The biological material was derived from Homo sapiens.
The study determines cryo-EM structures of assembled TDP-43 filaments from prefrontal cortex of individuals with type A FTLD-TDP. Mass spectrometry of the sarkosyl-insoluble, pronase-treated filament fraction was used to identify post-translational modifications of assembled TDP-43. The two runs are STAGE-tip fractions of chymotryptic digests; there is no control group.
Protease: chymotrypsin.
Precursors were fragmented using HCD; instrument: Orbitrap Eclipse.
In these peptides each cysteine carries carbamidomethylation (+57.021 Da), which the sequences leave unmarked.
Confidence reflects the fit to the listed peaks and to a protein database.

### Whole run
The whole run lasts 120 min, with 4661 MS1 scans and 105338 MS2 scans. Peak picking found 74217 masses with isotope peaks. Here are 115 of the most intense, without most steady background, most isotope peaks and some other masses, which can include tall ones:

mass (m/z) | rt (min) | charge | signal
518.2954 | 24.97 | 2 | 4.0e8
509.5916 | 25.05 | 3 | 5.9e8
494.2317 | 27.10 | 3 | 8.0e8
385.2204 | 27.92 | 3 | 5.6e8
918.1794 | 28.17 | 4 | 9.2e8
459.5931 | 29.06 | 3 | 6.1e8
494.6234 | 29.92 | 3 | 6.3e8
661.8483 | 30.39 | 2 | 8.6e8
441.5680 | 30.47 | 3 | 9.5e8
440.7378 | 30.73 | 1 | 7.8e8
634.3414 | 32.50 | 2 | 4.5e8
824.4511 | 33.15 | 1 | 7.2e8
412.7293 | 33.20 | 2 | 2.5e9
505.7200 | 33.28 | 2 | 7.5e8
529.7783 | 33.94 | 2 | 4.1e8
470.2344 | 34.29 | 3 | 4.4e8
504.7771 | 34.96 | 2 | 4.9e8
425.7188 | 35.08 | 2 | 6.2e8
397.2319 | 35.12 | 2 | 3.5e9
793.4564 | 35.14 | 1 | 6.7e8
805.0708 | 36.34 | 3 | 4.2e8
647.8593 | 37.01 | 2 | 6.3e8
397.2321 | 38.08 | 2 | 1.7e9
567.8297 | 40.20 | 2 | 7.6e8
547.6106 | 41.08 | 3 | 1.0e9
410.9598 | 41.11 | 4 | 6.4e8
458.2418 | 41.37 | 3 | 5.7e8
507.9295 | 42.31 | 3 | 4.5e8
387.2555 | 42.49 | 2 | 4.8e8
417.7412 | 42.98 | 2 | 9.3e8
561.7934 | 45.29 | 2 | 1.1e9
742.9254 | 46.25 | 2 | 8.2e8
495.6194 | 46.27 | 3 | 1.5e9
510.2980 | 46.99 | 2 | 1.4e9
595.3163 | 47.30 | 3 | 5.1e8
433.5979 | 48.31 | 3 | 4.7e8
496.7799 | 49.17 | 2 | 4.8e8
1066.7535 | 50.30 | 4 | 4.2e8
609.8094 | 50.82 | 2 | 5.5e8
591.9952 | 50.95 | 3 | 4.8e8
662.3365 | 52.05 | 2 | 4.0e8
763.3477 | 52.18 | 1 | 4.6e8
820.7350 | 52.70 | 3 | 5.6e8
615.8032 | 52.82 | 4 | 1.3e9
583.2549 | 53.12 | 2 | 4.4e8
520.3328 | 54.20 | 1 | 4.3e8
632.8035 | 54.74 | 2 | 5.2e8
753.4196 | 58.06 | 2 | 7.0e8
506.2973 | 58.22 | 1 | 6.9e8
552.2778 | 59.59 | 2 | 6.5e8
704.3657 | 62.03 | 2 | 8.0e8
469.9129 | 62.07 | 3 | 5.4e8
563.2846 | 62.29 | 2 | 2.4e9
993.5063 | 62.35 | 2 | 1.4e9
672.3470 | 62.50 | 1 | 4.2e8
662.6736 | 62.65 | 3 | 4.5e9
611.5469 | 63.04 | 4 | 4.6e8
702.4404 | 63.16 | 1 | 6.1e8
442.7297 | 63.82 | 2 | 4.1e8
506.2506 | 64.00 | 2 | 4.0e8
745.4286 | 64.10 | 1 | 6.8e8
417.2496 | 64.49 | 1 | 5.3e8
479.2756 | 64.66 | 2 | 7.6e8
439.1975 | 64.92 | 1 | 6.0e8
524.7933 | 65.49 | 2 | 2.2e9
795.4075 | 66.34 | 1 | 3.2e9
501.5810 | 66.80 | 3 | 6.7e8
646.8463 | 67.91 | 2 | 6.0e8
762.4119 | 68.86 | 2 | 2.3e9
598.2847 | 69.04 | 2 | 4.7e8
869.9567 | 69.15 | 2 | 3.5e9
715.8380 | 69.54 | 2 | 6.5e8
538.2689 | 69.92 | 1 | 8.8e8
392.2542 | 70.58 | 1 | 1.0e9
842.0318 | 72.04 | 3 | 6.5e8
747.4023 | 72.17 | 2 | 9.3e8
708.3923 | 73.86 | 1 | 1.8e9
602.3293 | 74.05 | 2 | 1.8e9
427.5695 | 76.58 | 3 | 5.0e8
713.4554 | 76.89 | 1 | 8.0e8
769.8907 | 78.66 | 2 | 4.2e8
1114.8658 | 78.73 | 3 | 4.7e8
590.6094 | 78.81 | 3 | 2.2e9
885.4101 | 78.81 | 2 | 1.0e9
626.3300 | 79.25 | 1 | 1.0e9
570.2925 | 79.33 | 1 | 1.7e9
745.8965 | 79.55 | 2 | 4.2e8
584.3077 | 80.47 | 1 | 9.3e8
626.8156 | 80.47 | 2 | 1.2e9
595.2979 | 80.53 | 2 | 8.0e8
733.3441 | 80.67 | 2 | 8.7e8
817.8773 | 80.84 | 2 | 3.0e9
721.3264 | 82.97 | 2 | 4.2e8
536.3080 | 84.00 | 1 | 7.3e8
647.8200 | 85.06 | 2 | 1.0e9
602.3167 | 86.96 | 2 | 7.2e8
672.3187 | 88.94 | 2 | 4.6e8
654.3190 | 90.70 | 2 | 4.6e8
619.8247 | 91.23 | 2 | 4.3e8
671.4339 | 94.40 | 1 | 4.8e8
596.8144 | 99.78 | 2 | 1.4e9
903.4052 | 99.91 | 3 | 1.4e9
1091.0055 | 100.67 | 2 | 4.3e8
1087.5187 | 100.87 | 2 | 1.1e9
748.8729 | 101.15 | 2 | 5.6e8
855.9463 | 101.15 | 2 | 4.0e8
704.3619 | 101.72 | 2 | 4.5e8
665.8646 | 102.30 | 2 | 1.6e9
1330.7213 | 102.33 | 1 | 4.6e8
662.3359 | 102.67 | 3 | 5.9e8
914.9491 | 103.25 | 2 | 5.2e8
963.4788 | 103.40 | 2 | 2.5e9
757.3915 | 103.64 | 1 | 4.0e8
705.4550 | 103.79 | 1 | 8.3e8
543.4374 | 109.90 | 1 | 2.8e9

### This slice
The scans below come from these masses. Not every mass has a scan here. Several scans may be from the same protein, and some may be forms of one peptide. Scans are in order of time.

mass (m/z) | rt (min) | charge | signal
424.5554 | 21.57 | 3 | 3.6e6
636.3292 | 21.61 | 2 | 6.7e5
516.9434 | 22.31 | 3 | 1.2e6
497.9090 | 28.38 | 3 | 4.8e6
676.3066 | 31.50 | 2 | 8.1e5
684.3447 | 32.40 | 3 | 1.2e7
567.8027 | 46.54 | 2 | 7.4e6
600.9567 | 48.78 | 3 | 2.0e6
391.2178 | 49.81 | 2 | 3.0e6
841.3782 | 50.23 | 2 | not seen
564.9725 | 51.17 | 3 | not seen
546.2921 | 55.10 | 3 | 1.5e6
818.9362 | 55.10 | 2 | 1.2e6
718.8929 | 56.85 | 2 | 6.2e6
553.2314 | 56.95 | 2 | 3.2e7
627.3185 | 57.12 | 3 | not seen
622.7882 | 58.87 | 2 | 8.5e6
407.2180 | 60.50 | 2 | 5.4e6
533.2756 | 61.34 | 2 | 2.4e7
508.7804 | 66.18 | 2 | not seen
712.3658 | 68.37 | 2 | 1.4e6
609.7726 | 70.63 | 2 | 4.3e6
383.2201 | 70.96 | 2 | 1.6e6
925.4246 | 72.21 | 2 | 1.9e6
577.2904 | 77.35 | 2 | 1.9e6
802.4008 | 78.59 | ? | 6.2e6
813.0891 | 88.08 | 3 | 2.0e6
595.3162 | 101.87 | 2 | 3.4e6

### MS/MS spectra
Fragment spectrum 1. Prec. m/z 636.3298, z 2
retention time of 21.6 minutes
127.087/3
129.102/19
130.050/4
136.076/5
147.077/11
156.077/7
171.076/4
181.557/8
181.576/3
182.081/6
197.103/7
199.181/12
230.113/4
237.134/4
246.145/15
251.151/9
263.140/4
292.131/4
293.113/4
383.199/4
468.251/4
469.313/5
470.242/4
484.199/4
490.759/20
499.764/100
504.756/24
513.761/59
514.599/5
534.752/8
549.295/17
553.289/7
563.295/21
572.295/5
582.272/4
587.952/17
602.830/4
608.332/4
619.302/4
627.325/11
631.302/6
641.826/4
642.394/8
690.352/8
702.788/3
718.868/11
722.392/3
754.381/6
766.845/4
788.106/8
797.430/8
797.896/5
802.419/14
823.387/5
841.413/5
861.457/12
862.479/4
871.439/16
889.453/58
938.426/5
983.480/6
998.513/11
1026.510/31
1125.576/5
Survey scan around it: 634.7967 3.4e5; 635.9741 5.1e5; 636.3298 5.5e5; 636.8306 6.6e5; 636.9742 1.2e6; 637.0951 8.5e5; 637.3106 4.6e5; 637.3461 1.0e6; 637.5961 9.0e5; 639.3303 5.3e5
Annotated peaks:
147.077,y1
246.145,y2
383.199,y3
470.242,y4
642.394,b6
802.419,b7
889.453,b8
1026.510,b9
513.761,b9^2+
1125.576,b10
563.295,b10^2+
130.050,y1-17
983.480,y8-17
871.439,b8-18
504.756,b9-18^2+
861.457,a8
998.513,a9
627.325,parent-18^2+
237.134,int. HV
484.199,int. CSHV
First choice: ATVRTICSHVQ
Confidence: 99%
Alternative assignments: none

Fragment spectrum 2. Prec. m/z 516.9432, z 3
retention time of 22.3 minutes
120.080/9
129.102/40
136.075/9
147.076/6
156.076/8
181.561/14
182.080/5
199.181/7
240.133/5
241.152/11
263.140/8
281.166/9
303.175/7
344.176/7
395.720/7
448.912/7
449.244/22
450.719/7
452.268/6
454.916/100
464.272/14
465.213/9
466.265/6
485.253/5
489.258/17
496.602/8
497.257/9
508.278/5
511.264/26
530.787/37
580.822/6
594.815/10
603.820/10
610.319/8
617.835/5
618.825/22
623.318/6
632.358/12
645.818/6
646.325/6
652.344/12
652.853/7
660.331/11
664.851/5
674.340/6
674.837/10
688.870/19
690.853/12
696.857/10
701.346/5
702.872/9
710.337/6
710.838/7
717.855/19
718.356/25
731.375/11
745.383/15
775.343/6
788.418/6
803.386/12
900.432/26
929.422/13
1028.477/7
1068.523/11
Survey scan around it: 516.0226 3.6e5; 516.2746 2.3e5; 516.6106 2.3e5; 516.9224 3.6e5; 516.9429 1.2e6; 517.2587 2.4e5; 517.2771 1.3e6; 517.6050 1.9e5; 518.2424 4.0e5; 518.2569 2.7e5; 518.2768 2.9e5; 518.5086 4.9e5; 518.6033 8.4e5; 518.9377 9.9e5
Annotated peaks:
489.258,y3
803.386,y7
900.432,y8
450.719,y8^2+
1068.523,y10
696.857,y13^2+
241.152,b4^2+
466.265,b10^2+
530.787,b11^2+
594.815,b12^2+
344.176,y2-17
464.272,b4-17
281.166,b5-17^2+
632.358,b6-17
511.264,parent-17^3+
First choice: RAPRPAPGGAEQRW
Confidence: 99%
Alternative assignments: none

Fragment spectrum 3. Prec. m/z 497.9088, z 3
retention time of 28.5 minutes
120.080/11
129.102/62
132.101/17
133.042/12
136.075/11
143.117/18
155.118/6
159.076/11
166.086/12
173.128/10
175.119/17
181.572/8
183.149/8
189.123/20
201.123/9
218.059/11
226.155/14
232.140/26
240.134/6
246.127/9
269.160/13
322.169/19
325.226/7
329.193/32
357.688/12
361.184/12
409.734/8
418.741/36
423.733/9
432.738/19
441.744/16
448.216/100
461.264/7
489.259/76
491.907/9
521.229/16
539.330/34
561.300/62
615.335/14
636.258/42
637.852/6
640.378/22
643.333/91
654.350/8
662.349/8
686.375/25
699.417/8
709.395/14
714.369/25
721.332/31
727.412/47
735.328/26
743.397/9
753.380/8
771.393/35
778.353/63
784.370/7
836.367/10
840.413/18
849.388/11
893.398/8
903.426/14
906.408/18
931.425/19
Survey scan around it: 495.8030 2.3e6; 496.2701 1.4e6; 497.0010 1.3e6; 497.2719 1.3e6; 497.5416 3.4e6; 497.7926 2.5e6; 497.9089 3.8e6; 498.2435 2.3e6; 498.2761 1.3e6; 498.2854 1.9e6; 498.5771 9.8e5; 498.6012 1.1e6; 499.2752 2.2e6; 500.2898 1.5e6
Annotated peaks:
175.119,y1
232.140,y2
361.184,y3
448.216,y4
561.300,y5
721.332,y6
778.353,y7
849.388,y8
906.408,y9
489.259,b5
643.333,b7
322.169,b7^2+
714.369,b8
357.688,b8^2+
771.393,b9
931.425,b10
753.380,b9-18
461.264,a5
615.335,a7
686.375,a8
743.397,a9
903.426,a10
491.907,parent-18^3+
173.128,int. IS-28
201.123,int. IS
218.059,int. GC
120.080,F immonium
133.042,C(cam) immonium
First choice: RAFGGPGAGCISEGR
Confidence: 99%
Alternative assignments: none

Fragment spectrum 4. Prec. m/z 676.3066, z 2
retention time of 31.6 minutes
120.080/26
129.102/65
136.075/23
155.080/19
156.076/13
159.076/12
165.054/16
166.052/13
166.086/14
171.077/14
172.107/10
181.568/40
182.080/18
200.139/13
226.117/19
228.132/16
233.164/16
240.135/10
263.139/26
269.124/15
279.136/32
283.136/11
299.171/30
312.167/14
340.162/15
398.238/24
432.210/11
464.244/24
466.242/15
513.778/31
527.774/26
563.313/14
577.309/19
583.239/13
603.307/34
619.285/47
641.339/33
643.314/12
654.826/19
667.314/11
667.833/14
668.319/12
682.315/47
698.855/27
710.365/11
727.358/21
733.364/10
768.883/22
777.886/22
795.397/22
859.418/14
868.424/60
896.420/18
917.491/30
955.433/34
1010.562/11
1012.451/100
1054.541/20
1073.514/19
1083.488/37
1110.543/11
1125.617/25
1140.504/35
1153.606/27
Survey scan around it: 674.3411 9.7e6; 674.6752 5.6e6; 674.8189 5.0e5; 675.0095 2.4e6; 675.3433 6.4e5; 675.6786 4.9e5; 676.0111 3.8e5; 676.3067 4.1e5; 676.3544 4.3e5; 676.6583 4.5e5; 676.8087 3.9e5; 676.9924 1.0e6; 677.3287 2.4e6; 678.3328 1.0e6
Annotated peaks:
182.080,y1
466.242,y4
682.315,y6
795.397,y7
955.433,y8
1012.451,y9
1083.488,y10
1140.504,y11
619.285,y12^2+
269.124,b4
340.162,b5
312.167,a5
226.117,int. PGA
136.075,Y immonium
First choice: GGPGAGCISEGRAY
Confidence: 99%
Alternative assignments: none

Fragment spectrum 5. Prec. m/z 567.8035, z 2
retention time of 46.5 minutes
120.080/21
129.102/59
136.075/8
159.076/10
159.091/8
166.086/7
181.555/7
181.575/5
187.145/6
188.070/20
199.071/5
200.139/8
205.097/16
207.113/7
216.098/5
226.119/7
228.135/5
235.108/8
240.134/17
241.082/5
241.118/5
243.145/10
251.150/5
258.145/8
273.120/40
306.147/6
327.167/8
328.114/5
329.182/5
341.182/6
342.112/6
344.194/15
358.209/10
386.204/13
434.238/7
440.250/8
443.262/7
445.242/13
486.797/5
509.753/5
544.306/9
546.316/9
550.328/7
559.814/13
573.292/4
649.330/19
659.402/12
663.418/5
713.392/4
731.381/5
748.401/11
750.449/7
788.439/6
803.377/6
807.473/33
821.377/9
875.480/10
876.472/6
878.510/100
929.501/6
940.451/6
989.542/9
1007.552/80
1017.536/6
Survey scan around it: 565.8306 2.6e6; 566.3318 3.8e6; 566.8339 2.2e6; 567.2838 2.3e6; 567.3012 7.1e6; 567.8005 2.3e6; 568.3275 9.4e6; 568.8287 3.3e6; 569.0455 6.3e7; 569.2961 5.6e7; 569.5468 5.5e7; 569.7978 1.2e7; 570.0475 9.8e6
Annotated peaks:
205.097,y1
306.147,y2
434.238,y3
649.330,y5
748.401,y6
159.076,b2
273.120,b3
386.204,b4
929.501,b9
731.381,y6-17
358.209,a4
159.091,W immonium
First choice: TGNLVTNKTW selected as M+1
Confidence: 99%
Alternative assignments: none

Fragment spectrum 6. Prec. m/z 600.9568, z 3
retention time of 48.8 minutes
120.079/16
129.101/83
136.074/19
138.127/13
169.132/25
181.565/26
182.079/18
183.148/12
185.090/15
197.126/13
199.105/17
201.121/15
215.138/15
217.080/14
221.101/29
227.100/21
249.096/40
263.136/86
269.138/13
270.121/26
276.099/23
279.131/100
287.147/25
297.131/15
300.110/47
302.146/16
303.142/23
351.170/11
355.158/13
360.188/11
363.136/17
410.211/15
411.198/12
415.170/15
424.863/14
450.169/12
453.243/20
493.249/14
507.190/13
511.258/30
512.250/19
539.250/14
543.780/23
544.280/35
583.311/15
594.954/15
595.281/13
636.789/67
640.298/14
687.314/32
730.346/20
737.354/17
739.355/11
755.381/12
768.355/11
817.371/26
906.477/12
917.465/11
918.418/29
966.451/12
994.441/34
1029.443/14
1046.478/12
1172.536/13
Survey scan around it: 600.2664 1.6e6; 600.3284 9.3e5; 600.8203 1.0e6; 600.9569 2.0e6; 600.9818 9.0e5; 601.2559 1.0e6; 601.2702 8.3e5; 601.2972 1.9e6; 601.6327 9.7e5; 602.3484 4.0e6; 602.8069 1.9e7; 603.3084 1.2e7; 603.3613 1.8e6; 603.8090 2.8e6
Annotated peaks:
182.079,y1
279.131,y2
730.346,y6
817.371,y7
918.418,y8
1046.478,y9
636.789,y11^2+
687.314,y12^2+
1029.443,y9-17
297.131,b2-18
410.211,b3-18
411.198,b3-17
511.258,b4-18
512.250,b4-17
737.354,b6-18
966.451,b8-18
287.147,a2
594.954,parent-18^3+
595.281,parent-17^3+
355.158,int. PEQ
136.074,Y immonium
First choice: QWLTPEQTSGKEHPY
Confidence: 99%
Alternative assignments: none

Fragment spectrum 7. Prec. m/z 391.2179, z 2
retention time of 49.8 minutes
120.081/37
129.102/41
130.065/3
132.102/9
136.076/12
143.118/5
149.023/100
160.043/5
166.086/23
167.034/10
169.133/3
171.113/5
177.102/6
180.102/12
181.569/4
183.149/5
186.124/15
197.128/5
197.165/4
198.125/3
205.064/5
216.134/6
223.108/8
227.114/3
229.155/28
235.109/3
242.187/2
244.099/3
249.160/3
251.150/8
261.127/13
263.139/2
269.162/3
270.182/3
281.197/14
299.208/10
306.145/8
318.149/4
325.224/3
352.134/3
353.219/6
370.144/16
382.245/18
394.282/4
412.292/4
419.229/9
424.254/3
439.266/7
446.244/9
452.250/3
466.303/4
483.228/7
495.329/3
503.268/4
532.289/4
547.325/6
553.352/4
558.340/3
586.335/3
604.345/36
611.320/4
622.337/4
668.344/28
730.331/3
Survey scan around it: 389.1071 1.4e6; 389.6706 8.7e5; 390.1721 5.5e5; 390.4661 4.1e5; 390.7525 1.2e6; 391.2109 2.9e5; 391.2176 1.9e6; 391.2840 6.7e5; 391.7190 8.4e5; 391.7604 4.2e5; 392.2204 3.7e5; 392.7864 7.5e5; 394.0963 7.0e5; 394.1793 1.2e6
Annotated peaks:
166.086,y1
223.108,y2
370.144,y3
483.228,y4
611.320,y5
668.344,y6
171.113,b2
299.208,b3
412.292,b4
306.145,y3-64
352.134,y3-18
419.229,y4-64
547.325,y5-64
604.345,y6-64
281.197,b3-18
394.282,b4-18
495.329,b5-64
143.118,a2
318.149,int. LM(+15.99)G
446.244,int. GKLM(+15.99)
120.081,F immonium
First choice: LGKLM(+15.99)GF
Confidence: 99%
Alternative assignments: none

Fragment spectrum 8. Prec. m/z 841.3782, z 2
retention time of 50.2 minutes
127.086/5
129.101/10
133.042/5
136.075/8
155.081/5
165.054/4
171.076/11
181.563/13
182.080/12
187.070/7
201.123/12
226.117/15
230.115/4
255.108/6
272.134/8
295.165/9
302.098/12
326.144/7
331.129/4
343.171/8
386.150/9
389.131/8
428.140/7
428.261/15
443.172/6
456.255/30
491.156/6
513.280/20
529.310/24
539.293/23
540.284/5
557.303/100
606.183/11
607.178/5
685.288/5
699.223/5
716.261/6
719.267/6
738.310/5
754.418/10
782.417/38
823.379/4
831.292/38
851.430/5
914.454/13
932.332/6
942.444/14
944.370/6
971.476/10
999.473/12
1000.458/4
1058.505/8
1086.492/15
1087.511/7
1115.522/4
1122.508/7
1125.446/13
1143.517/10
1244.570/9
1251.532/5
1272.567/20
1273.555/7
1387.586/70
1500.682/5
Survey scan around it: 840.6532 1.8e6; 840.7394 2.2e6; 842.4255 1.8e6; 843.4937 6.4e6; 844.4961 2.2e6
Annotated peaks:
182.080,y1
295.165,y2
1125.446,y10
272.134,b2
343.171,b3
456.255,b4
557.303,b5
782.417,b7
942.444,b8
999.473,b9
1086.492,b10
1143.517,b11
1272.567,b12
1387.586,b13
1500.682,b14
255.108,b2-17
326.144,b3-17
539.293,b5-18
685.288,b13-18^2+
428.261,a4
529.310,a5
754.418,a7
914.454,a8
971.476,a9
1058.505,a10
1115.522,a11
1244.570,a12
187.070,int. GE
226.117,int. PQ
302.098,int. GED
386.150,int. PQC
389.131,int. SGED
443.172,int. PQCG
133.042,C(cam) immonium
136.075,Y immonium
First choice: DRALTPQCGSGEDLY
Confidence: 99%
Alternative assignments: none

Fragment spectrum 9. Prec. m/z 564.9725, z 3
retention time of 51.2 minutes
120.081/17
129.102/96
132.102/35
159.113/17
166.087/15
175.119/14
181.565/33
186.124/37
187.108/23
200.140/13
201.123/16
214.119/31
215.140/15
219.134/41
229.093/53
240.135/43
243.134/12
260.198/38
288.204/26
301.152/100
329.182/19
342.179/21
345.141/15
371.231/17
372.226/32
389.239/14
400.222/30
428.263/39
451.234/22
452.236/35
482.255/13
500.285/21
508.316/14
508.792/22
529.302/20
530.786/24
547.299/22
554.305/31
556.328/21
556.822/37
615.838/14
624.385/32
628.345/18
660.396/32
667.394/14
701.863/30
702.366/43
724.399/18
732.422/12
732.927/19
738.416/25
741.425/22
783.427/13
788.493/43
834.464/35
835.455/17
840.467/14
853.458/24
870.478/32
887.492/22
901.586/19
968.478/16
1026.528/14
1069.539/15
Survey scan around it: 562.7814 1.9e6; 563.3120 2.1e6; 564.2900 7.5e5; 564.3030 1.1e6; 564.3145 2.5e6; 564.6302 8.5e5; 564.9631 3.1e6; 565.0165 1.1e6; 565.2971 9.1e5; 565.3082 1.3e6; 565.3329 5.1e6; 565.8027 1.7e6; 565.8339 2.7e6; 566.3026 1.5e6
Annotated peaks:
132.102,y1
554.305,y4
667.394,y5
738.416,y6
853.458,y7
968.478,y8
1069.539,y9
186.124,b3^2+
428.263,b4
624.385,b6
840.467,b8
1026.528,b10
243.134,y2-18
400.222,y3-17
835.455,y7-18
First choice: RLTGPVTDDALHREL
Confidence: 99%
Alternative assignments: none

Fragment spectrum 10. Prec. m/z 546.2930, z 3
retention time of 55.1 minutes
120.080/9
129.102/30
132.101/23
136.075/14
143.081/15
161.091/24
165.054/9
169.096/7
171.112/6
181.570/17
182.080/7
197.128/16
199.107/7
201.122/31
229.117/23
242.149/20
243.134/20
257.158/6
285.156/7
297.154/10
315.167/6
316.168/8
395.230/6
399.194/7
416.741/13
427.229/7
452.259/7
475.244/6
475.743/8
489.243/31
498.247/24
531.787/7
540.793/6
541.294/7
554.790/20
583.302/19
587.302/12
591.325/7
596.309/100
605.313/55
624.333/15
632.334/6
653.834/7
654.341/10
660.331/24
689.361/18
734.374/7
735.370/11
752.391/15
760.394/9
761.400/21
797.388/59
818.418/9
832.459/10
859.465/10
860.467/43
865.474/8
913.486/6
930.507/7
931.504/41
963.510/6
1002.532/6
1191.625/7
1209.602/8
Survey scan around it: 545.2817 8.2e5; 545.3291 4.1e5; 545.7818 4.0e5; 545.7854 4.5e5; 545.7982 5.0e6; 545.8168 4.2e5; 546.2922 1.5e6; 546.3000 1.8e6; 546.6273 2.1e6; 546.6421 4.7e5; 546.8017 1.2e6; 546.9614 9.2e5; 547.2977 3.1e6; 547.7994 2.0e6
Annotated peaks:
132.101,y1
660.331,b6
797.388,b7
399.194,b7^2+
498.247,b9^2+
554.790,b10^2+
1209.602,b11
605.313,b11^2+
653.834,b12^2+
689.361,b13^2+
242.149,y2-18
243.134,y2-17
427.229,b4-17
489.243,b9-18^2+
1191.625,b11-18
596.309,b11-18^2+
632.334,a6
169.096,int. PA
171.112,int. PT-28
199.107,int. PT
201.122,int. SL
297.154,int. PAQ
654.341,b12^2+ isotope
First choice: SSLRTDHPTLTPAQL
Confidence: 99%
Alternative assignments: none

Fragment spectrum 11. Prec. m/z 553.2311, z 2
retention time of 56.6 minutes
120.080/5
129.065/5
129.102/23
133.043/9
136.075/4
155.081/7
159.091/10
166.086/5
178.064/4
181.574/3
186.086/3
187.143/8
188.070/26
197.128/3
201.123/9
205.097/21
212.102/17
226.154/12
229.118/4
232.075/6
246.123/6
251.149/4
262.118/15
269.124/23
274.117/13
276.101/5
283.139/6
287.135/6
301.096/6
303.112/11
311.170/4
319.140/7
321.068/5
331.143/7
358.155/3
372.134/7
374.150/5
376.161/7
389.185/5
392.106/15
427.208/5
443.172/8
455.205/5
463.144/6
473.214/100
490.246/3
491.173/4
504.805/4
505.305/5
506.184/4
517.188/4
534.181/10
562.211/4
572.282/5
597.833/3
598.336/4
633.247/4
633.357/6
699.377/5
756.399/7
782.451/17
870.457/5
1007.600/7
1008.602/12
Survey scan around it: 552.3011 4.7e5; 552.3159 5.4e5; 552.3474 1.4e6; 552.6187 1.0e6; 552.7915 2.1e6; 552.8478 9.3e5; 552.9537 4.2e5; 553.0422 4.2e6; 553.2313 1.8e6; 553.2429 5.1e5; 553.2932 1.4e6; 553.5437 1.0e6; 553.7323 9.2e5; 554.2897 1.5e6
Annotated peaks:
205.097,y1
262.118,y2
319.140,y3
376.161,y4
473.214,y5
572.282,y6
303.112,b3
463.144,b4
534.181,b5
633.247,b6
506.184,a5
212.102,int. PGG
269.124,int. PGGG
311.170,int. VPGG
331.143,int. CAV
392.106,int. ACC
491.173,int. CCAV
133.043,C(cam) immonium
159.091,W immonium
First choice: AACCAVPGGGW
Confidence: 99%
Alternative assignments: none

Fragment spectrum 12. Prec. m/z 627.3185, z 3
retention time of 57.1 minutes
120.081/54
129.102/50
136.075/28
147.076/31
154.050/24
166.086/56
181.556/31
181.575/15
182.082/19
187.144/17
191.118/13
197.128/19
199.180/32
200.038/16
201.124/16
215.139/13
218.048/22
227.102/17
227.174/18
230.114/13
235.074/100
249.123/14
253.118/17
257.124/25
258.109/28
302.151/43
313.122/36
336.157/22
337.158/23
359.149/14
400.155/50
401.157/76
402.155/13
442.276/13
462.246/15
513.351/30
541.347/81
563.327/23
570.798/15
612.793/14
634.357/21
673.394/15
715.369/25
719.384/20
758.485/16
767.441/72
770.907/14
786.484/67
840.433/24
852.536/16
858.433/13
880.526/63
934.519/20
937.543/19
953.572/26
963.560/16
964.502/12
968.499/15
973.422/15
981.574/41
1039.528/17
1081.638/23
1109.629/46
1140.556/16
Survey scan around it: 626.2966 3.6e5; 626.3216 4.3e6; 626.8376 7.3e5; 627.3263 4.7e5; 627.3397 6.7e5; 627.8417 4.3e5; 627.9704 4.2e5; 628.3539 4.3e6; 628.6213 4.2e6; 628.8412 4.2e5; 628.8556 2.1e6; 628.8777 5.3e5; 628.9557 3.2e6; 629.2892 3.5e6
Annotated peaks:
166.086,y1
253.118,y2
673.394,b6
786.484,b7
442.276,b8^2+
1109.629,b10
634.357,b12^2+
770.907,b15^2+
963.560,b9-17
758.485,a7
1081.638,a10
120.081,F immonium
First choice: SKRSTLLPPEASEGSSSF
Confidence: 90%
Alternative assignments: none

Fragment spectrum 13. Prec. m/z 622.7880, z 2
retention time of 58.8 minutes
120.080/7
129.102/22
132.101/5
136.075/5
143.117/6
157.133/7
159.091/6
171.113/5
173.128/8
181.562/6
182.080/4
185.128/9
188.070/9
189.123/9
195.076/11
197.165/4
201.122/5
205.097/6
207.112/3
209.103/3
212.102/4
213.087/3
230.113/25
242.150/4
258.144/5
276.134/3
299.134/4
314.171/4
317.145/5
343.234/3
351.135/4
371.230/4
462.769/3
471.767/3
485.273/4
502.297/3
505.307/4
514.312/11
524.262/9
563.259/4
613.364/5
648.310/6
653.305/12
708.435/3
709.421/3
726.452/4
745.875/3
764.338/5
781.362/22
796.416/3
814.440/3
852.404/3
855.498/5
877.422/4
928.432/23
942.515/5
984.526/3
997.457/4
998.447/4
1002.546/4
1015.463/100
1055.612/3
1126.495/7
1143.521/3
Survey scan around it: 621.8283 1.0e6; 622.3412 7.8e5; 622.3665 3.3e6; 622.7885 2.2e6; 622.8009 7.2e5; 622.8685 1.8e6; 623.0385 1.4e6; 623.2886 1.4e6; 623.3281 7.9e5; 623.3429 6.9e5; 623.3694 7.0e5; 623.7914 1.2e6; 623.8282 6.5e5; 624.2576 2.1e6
Annotated peaks:
182.080,y1
524.262,y3
653.305,y4
781.362,y5
928.432,y6
1015.463,y7
1143.521,y8
230.113,b2
317.145,b3
877.422,b7
764.338,y5-17
997.457,y7-18
1126.495,y8-17
563.259,y8-18^2+
212.102,b2-18
213.087,b2-17
299.134,b3-18
276.134,int. FQ
120.080,F immonium
136.075,Y immonium
159.091,W immonium
First choice: TQSFQERWY
Confidence: 99%
Alternative assignments: none

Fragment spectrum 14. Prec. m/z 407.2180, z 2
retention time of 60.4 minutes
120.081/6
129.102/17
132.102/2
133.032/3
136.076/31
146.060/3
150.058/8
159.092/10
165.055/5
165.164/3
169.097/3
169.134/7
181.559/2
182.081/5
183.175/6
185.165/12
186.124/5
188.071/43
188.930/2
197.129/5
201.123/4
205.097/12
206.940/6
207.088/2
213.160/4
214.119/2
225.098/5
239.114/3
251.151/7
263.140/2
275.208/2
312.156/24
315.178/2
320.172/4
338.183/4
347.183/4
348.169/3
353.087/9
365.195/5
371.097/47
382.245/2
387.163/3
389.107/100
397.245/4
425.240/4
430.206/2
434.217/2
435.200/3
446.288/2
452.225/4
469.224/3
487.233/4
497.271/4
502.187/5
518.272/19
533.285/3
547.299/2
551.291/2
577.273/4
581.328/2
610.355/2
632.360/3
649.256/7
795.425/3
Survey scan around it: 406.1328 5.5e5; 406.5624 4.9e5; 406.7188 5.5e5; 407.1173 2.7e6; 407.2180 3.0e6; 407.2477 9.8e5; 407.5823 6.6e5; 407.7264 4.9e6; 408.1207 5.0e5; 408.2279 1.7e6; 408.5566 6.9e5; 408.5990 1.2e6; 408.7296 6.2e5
Annotated peaks:
150.058,y1
263.140,y2
487.233,y4
214.119,b2
551.291,b5
469.224,y4-18
533.285,b5-18
186.124,a2
First choice: VNLHSLM
Confidence: 25%
Alternative assignments: HLSNVLM, probability 20%

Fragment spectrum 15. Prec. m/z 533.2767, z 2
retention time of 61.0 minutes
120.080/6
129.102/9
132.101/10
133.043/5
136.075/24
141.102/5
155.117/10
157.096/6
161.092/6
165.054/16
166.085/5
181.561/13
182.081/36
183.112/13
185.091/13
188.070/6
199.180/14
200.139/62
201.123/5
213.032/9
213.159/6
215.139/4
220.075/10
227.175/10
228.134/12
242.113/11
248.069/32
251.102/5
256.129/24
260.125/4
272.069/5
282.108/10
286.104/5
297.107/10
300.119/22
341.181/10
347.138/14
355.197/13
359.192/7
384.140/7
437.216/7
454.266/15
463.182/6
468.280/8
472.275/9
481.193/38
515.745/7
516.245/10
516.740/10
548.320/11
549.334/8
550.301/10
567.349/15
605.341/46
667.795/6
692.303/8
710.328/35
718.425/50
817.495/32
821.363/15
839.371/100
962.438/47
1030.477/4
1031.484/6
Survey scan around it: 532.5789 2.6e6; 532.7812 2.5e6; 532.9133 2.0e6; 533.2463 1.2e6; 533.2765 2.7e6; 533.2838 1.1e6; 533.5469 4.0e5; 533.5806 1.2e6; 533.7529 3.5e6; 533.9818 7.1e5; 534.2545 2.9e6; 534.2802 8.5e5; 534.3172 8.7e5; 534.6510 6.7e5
Annotated peaks:
182.081,y1
297.107,y2
384.140,y3
481.193,y4
839.371,y8
227.175,b2
463.182,y4-18
821.363,y8-18
468.280,b5-18
567.349,b6-18
199.180,a2
242.113,int. TGT-18
260.125,int. TGT
282.108,int. PSD-18
300.119,int. PSD
355.197,int. GTVP
359.192,int. TGTV
136.075,Y immonium
First choice: ILTGTVPSDY
Confidence: 99%
Alternative assignments: none

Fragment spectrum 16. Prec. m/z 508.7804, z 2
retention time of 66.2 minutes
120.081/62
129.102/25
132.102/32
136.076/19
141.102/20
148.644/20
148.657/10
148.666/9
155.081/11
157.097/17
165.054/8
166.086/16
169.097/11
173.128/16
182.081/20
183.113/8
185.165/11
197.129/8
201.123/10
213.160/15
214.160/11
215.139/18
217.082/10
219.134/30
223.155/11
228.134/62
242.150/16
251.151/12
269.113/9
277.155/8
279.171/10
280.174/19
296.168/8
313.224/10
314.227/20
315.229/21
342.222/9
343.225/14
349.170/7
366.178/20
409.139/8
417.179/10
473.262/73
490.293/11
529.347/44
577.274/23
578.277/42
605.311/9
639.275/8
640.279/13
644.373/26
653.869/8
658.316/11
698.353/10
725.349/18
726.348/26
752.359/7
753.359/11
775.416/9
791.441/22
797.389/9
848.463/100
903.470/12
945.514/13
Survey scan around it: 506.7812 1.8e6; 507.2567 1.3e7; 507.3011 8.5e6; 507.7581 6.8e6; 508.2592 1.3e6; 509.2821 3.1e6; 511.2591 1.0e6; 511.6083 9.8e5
Annotated peaks:
132.102,y1
529.347,y4
644.373,y5
791.441,y6
848.463,y7
945.514,y8
473.262,y8^2+
169.097,b2
141.102,a2
417.179,int. PGFD
120.081,F immonium
First choice: APGFDQRLL
Confidence: 99%
Alternative assignments: none

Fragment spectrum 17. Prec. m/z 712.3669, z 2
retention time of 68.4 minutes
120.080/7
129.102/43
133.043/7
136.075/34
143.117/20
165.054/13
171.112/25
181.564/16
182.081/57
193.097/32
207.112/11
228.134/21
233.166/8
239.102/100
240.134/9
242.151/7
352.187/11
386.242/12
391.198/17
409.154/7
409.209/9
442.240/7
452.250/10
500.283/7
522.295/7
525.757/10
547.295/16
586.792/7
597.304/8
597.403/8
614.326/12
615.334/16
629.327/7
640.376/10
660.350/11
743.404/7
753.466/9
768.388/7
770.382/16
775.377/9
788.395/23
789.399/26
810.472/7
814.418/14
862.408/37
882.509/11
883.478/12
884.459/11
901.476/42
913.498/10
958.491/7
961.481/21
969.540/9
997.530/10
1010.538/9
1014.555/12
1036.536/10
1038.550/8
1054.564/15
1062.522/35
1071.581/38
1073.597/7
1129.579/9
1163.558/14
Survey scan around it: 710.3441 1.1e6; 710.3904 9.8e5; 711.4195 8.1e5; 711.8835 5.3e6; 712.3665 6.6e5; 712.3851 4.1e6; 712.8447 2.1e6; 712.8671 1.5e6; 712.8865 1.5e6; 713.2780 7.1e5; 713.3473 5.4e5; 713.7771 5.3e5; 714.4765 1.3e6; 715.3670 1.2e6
Annotated peaks:
182.081,y1
640.376,b6
753.466,b7
882.509,b8
969.540,b9
1129.579,b10
240.134,b2-17
133.043,C(cam) immonium
136.075,Y immonium
First choice: KQVINGIESCLY
Confidence: 90%
Alternative assignments: none

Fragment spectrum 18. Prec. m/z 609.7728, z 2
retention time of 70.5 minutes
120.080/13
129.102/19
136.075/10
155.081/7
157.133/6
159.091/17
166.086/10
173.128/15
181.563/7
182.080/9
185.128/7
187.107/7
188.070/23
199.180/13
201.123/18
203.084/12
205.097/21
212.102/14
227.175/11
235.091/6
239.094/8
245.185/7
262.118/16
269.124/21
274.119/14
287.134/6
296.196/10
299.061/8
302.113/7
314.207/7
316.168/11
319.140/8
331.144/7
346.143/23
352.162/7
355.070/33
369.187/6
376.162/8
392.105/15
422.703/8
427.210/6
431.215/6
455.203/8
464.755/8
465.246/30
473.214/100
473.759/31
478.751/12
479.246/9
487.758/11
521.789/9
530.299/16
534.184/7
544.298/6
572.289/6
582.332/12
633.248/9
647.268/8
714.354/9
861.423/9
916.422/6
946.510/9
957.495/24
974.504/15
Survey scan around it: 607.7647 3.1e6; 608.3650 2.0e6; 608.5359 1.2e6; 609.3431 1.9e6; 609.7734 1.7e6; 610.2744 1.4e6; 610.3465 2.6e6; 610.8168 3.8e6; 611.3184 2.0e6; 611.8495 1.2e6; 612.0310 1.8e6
Against scan 11, this peptide measures about 113.08 Da heavier. Recurring here: that scan's y1, y2, y3, y4, y5 and y6. Moved by the same mass: that scan's b5 to 647.268 (b6 here).
Annotated peaks:
205.097,y1
262.118,y2
319.140,y3
376.162,y4
473.214,y5
572.289,y6
185.128,b2
647.268,b6
157.133,a2
212.102,int. PGG
269.124,int. PGGG
331.144,int. CAV
392.105,int. ACC
159.091,W immonium
First choice: LAACCAVPGGGW
Confidence: 99%
Alternative assignments: none

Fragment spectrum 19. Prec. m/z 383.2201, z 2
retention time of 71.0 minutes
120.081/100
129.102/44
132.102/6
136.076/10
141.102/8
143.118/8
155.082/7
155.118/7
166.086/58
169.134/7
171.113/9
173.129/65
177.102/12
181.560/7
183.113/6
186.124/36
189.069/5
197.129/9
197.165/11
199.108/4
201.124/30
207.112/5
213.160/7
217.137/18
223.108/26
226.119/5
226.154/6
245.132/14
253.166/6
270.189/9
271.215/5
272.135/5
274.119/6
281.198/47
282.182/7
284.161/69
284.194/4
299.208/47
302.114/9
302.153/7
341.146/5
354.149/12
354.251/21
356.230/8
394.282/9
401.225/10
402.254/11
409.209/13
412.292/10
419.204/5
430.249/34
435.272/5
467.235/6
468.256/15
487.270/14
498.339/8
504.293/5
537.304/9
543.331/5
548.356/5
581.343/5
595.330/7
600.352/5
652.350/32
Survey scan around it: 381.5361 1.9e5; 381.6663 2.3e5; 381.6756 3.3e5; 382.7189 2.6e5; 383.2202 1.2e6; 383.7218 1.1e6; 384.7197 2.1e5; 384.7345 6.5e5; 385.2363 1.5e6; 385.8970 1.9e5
Relative to scan 7, this peptide measures about 16.00 Da lighter. Shared peaks include scan 7's b2, b3, b4, y1 and y2. Moved by the same mass: that scan's y3 to 354.149, y4 to 467.235, y5 to 595.330, y6 to 652.350.
Annotated peaks:
166.086,y1
223.108,y2
354.149,y3
467.235,y4
595.330,y5
652.350,y6
171.113,b2
299.208,b3
412.292,b4
543.331,b5
600.352,b6
281.198,b3-18
282.182,b3-17
394.282,b4-18
143.118,a2
271.215,a3
302.153,int. LMG
430.249,int. GKLM
120.081,F immonium
First choice: LGKLMGF
Confidence: 99%
Alternative assignments: none

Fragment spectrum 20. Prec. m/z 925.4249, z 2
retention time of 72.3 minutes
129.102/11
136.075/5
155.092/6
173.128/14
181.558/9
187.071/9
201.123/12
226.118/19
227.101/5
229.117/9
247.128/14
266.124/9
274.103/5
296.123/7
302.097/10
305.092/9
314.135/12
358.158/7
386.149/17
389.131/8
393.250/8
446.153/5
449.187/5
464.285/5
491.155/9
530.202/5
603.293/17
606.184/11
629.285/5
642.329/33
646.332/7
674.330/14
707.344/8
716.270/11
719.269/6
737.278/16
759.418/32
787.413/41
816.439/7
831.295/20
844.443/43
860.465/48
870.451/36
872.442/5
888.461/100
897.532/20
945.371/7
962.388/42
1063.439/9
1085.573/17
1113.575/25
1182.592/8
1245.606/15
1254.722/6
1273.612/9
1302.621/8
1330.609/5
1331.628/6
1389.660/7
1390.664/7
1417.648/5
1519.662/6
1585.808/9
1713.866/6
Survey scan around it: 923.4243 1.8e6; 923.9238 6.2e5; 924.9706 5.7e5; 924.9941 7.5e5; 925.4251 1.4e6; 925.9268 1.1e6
Annotated peaks:
247.128,y2
737.278,y7
962.388,y9
1063.439,y10
201.123,b2
603.293,b5
674.330,b6
787.413,b7
888.461,b8
1113.575,b10
1273.612,b11
1330.609,b12
1417.648,b13
229.117,y2-18
358.158,y3-18
719.269,y7-18
945.371,y9-17
870.451,b8-18
173.128,a2
646.332,a6
759.418,a7
860.465,a8
1085.573,a10
1245.606,a11
1302.621,a12
1389.660,a13
187.071,int. GE
226.118,int. PQ
274.103,int. SGE
302.097,int. GED
305.092,int. CGS
386.149,int. PQC
389.131,int. SGED
530.202,int. PQCGS
1390.664,a13 isotope
First choice: SLMDRALTPQCGSGEDL
Confidence: 99%
Alternative assignments: none

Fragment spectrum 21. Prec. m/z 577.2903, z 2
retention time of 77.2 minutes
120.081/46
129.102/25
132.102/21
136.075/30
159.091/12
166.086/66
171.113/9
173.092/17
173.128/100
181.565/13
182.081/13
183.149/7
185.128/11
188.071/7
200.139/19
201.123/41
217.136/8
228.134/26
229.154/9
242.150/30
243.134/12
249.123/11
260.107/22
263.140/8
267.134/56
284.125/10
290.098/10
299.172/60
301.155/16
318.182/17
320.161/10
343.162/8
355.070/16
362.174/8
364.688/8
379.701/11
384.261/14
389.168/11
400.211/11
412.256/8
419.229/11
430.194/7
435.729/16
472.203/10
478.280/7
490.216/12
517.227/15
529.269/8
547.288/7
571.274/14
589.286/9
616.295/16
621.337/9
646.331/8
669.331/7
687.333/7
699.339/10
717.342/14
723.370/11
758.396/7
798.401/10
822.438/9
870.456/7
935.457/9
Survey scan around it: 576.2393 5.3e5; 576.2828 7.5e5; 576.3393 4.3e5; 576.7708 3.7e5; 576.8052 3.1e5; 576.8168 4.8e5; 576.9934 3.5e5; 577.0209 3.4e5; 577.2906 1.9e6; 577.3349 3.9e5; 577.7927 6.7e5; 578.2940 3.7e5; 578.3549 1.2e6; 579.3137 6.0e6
Annotated peaks:
166.086,y1
267.134,y2
201.123,b2
490.216,b5
589.286,b6
717.342,b7
249.123,y2-18
320.161,y3-18
419.229,y4-18
547.288,y5-18
935.457,y9-18
472.203,b5-18
571.274,b6-18
699.339,b7-18
798.401,b8-18
173.128,a2
171.113,int. VA
173.092,int. AT
200.139,int. VQ-28
228.134,int. VQ
290.098,int. SSD
299.172,int. QVA
343.162,int. DVQ
389.168,int. SSDV
430.194,int. SDVQ
120.081,F immonium
First choice: SLSSDVQVATF
Confidence: 99%
Alternative assignments: none

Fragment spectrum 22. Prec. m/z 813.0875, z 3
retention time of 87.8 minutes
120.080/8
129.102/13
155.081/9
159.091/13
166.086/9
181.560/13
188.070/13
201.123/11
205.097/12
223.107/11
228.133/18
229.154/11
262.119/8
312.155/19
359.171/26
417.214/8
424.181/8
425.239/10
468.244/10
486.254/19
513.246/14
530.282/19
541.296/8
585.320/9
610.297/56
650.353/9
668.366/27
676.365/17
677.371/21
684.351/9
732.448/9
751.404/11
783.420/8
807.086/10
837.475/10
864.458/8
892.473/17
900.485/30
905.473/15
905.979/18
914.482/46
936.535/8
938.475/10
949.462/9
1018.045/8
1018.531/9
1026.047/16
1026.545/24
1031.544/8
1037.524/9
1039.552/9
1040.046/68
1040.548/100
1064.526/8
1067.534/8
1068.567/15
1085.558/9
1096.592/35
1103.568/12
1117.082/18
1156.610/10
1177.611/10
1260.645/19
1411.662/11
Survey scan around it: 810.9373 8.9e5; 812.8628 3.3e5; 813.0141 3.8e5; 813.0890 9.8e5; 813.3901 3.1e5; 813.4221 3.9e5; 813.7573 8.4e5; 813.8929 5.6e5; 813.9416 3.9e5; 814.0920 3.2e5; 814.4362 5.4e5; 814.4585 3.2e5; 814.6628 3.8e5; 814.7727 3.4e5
Annotated peaks:
205.097,y1
262.119,y2
359.171,y3
513.246,y5
610.297,y6
1260.645,y13
1039.552,y20^2+
1064.526,b11
1177.611,b12
751.404,b15^2+
914.482,b19^2+
1040.046,b22^2+
1117.082,b24^2+
905.473,b19-18^2+
807.086,parent-18^3+
159.091,W immonium
905.979,b19-18^2+ isotope
1040.548,b22^2+ isotope
First choice: TGGSGPARPPWLPARPGATPPGPGW
Confidence: 90%
Alternative assignments: none

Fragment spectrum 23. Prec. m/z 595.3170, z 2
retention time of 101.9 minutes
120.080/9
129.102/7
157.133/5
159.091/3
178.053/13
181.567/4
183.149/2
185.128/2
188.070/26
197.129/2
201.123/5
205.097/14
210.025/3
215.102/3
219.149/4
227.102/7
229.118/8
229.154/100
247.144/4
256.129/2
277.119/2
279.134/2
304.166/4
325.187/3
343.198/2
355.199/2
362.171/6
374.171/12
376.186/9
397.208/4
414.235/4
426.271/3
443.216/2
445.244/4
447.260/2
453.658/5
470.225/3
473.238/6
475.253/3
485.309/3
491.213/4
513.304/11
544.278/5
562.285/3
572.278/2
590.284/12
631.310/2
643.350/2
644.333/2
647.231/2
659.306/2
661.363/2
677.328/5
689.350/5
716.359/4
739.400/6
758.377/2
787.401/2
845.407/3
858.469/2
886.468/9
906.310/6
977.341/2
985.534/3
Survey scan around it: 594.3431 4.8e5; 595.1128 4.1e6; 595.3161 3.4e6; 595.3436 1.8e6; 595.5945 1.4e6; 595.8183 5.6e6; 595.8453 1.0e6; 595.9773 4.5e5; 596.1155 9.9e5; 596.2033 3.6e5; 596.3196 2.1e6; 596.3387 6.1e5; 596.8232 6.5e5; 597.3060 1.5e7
Annotated peaks:
205.097,y1
304.166,y2
677.328,y5
343.198,b3
414.235,b4
513.304,b5
739.400,b7
886.468,b8
985.534,b9
227.102,b2-17
325.187,b3-18
397.208,b4-17
485.309,a5
858.469,a8
374.171,int. PEF
376.186,int. EFV
473.238,int. VPEF
120.080,F immonium
159.091,W immonium
First choice: DKVAVPEFVW
Confidence: 99%
Alternative assignments: none

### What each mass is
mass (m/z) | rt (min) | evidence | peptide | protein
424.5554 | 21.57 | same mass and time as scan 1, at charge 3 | ATVRTICSHVQ | RPL9
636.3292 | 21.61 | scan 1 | ATVRTICSHVQ | RPL9
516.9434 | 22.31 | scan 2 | RAPRPAPGGAEQRW | ENDOD1
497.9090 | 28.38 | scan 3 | RAFGGPGAGCISEGR | FN3K
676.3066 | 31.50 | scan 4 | GGPGAGCISEGRAY | FN3K
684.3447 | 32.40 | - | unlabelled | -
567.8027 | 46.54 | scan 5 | TGNLVTNKTW selected as M+1 | LTA4H
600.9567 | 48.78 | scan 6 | QWLTPEQTSGKEHPY | LTA4H
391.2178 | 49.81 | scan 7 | LGKLM(+15.99)GF | ENDOD1
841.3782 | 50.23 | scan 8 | DRALTPQCGSGEDLY | ENDOD1
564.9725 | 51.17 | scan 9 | RLTGPVTDDALHREL | RASIP1
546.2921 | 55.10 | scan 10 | SSLRTDHPTLTPAQL | RASIP1
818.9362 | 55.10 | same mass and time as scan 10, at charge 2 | SSLRTDHPTLTPAQL | RASIP1
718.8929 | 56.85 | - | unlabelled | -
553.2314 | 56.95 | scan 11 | AACCAVPGGGW | ENDOD1
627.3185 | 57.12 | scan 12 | SKRSTLLPPEASEGSSSF | ENDOD1
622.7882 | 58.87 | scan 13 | TQSFQERWY | ENDOD1
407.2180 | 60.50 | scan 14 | VNLHSLM (only a guess) | ENDOD1, if the peptide is right
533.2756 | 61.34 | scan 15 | ILTGTVPSDY | ENDOD1
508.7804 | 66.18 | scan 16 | APGFDQRLL | FN3K
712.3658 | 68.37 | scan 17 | KQVINGIESCLY | ENDOD1
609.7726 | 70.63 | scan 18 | LAACCAVPGGGW | ENDOD1
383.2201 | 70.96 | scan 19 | LGKLMGF | ENDOD1
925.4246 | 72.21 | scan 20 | SLMDRALTPQCGSGEDL | ENDOD1
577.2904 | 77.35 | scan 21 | SLSSDVQVATF | ENDOD1
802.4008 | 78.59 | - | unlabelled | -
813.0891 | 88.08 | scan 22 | TGGSGPARPPWLPARPGATPPGPGW | RASIP1
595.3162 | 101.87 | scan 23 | DKVAVPEFVW | ENDOD1

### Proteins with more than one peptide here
- Scans 2, 7, 8, 11, 12, 13, 15, 17, 18, 19, 20, 21 and 23: 12 peptides of Endonuclease domain-containing 1 protein (ENDOD1, O94919). These scans cover residues 82-95, 148-158, 167-175, 180-207, 211-232, 310-334 and 366-377 of its 500 residues. Scan 14 may belong here too.
- Scans 3, 4 and 16: 3 peptides of Fructosamine-3-kinase (FN3K, Q9H479). These scans cover residues 15-31 and 270-278 of its 309 residues.
- Scans 5 and 6: 2 peptides of Leukotriene A-4 hydrolase (LTA4H, P09960). These scans cover residues 117-131 and 303-312 of its 611 residues.
- Scans 9, 10 and 22: 3 peptides of Ras-interacting protein 1 (RASIP1, Q5U651). These scans cover residues 492-516, 852-866 and 920-934 of its 963 residues.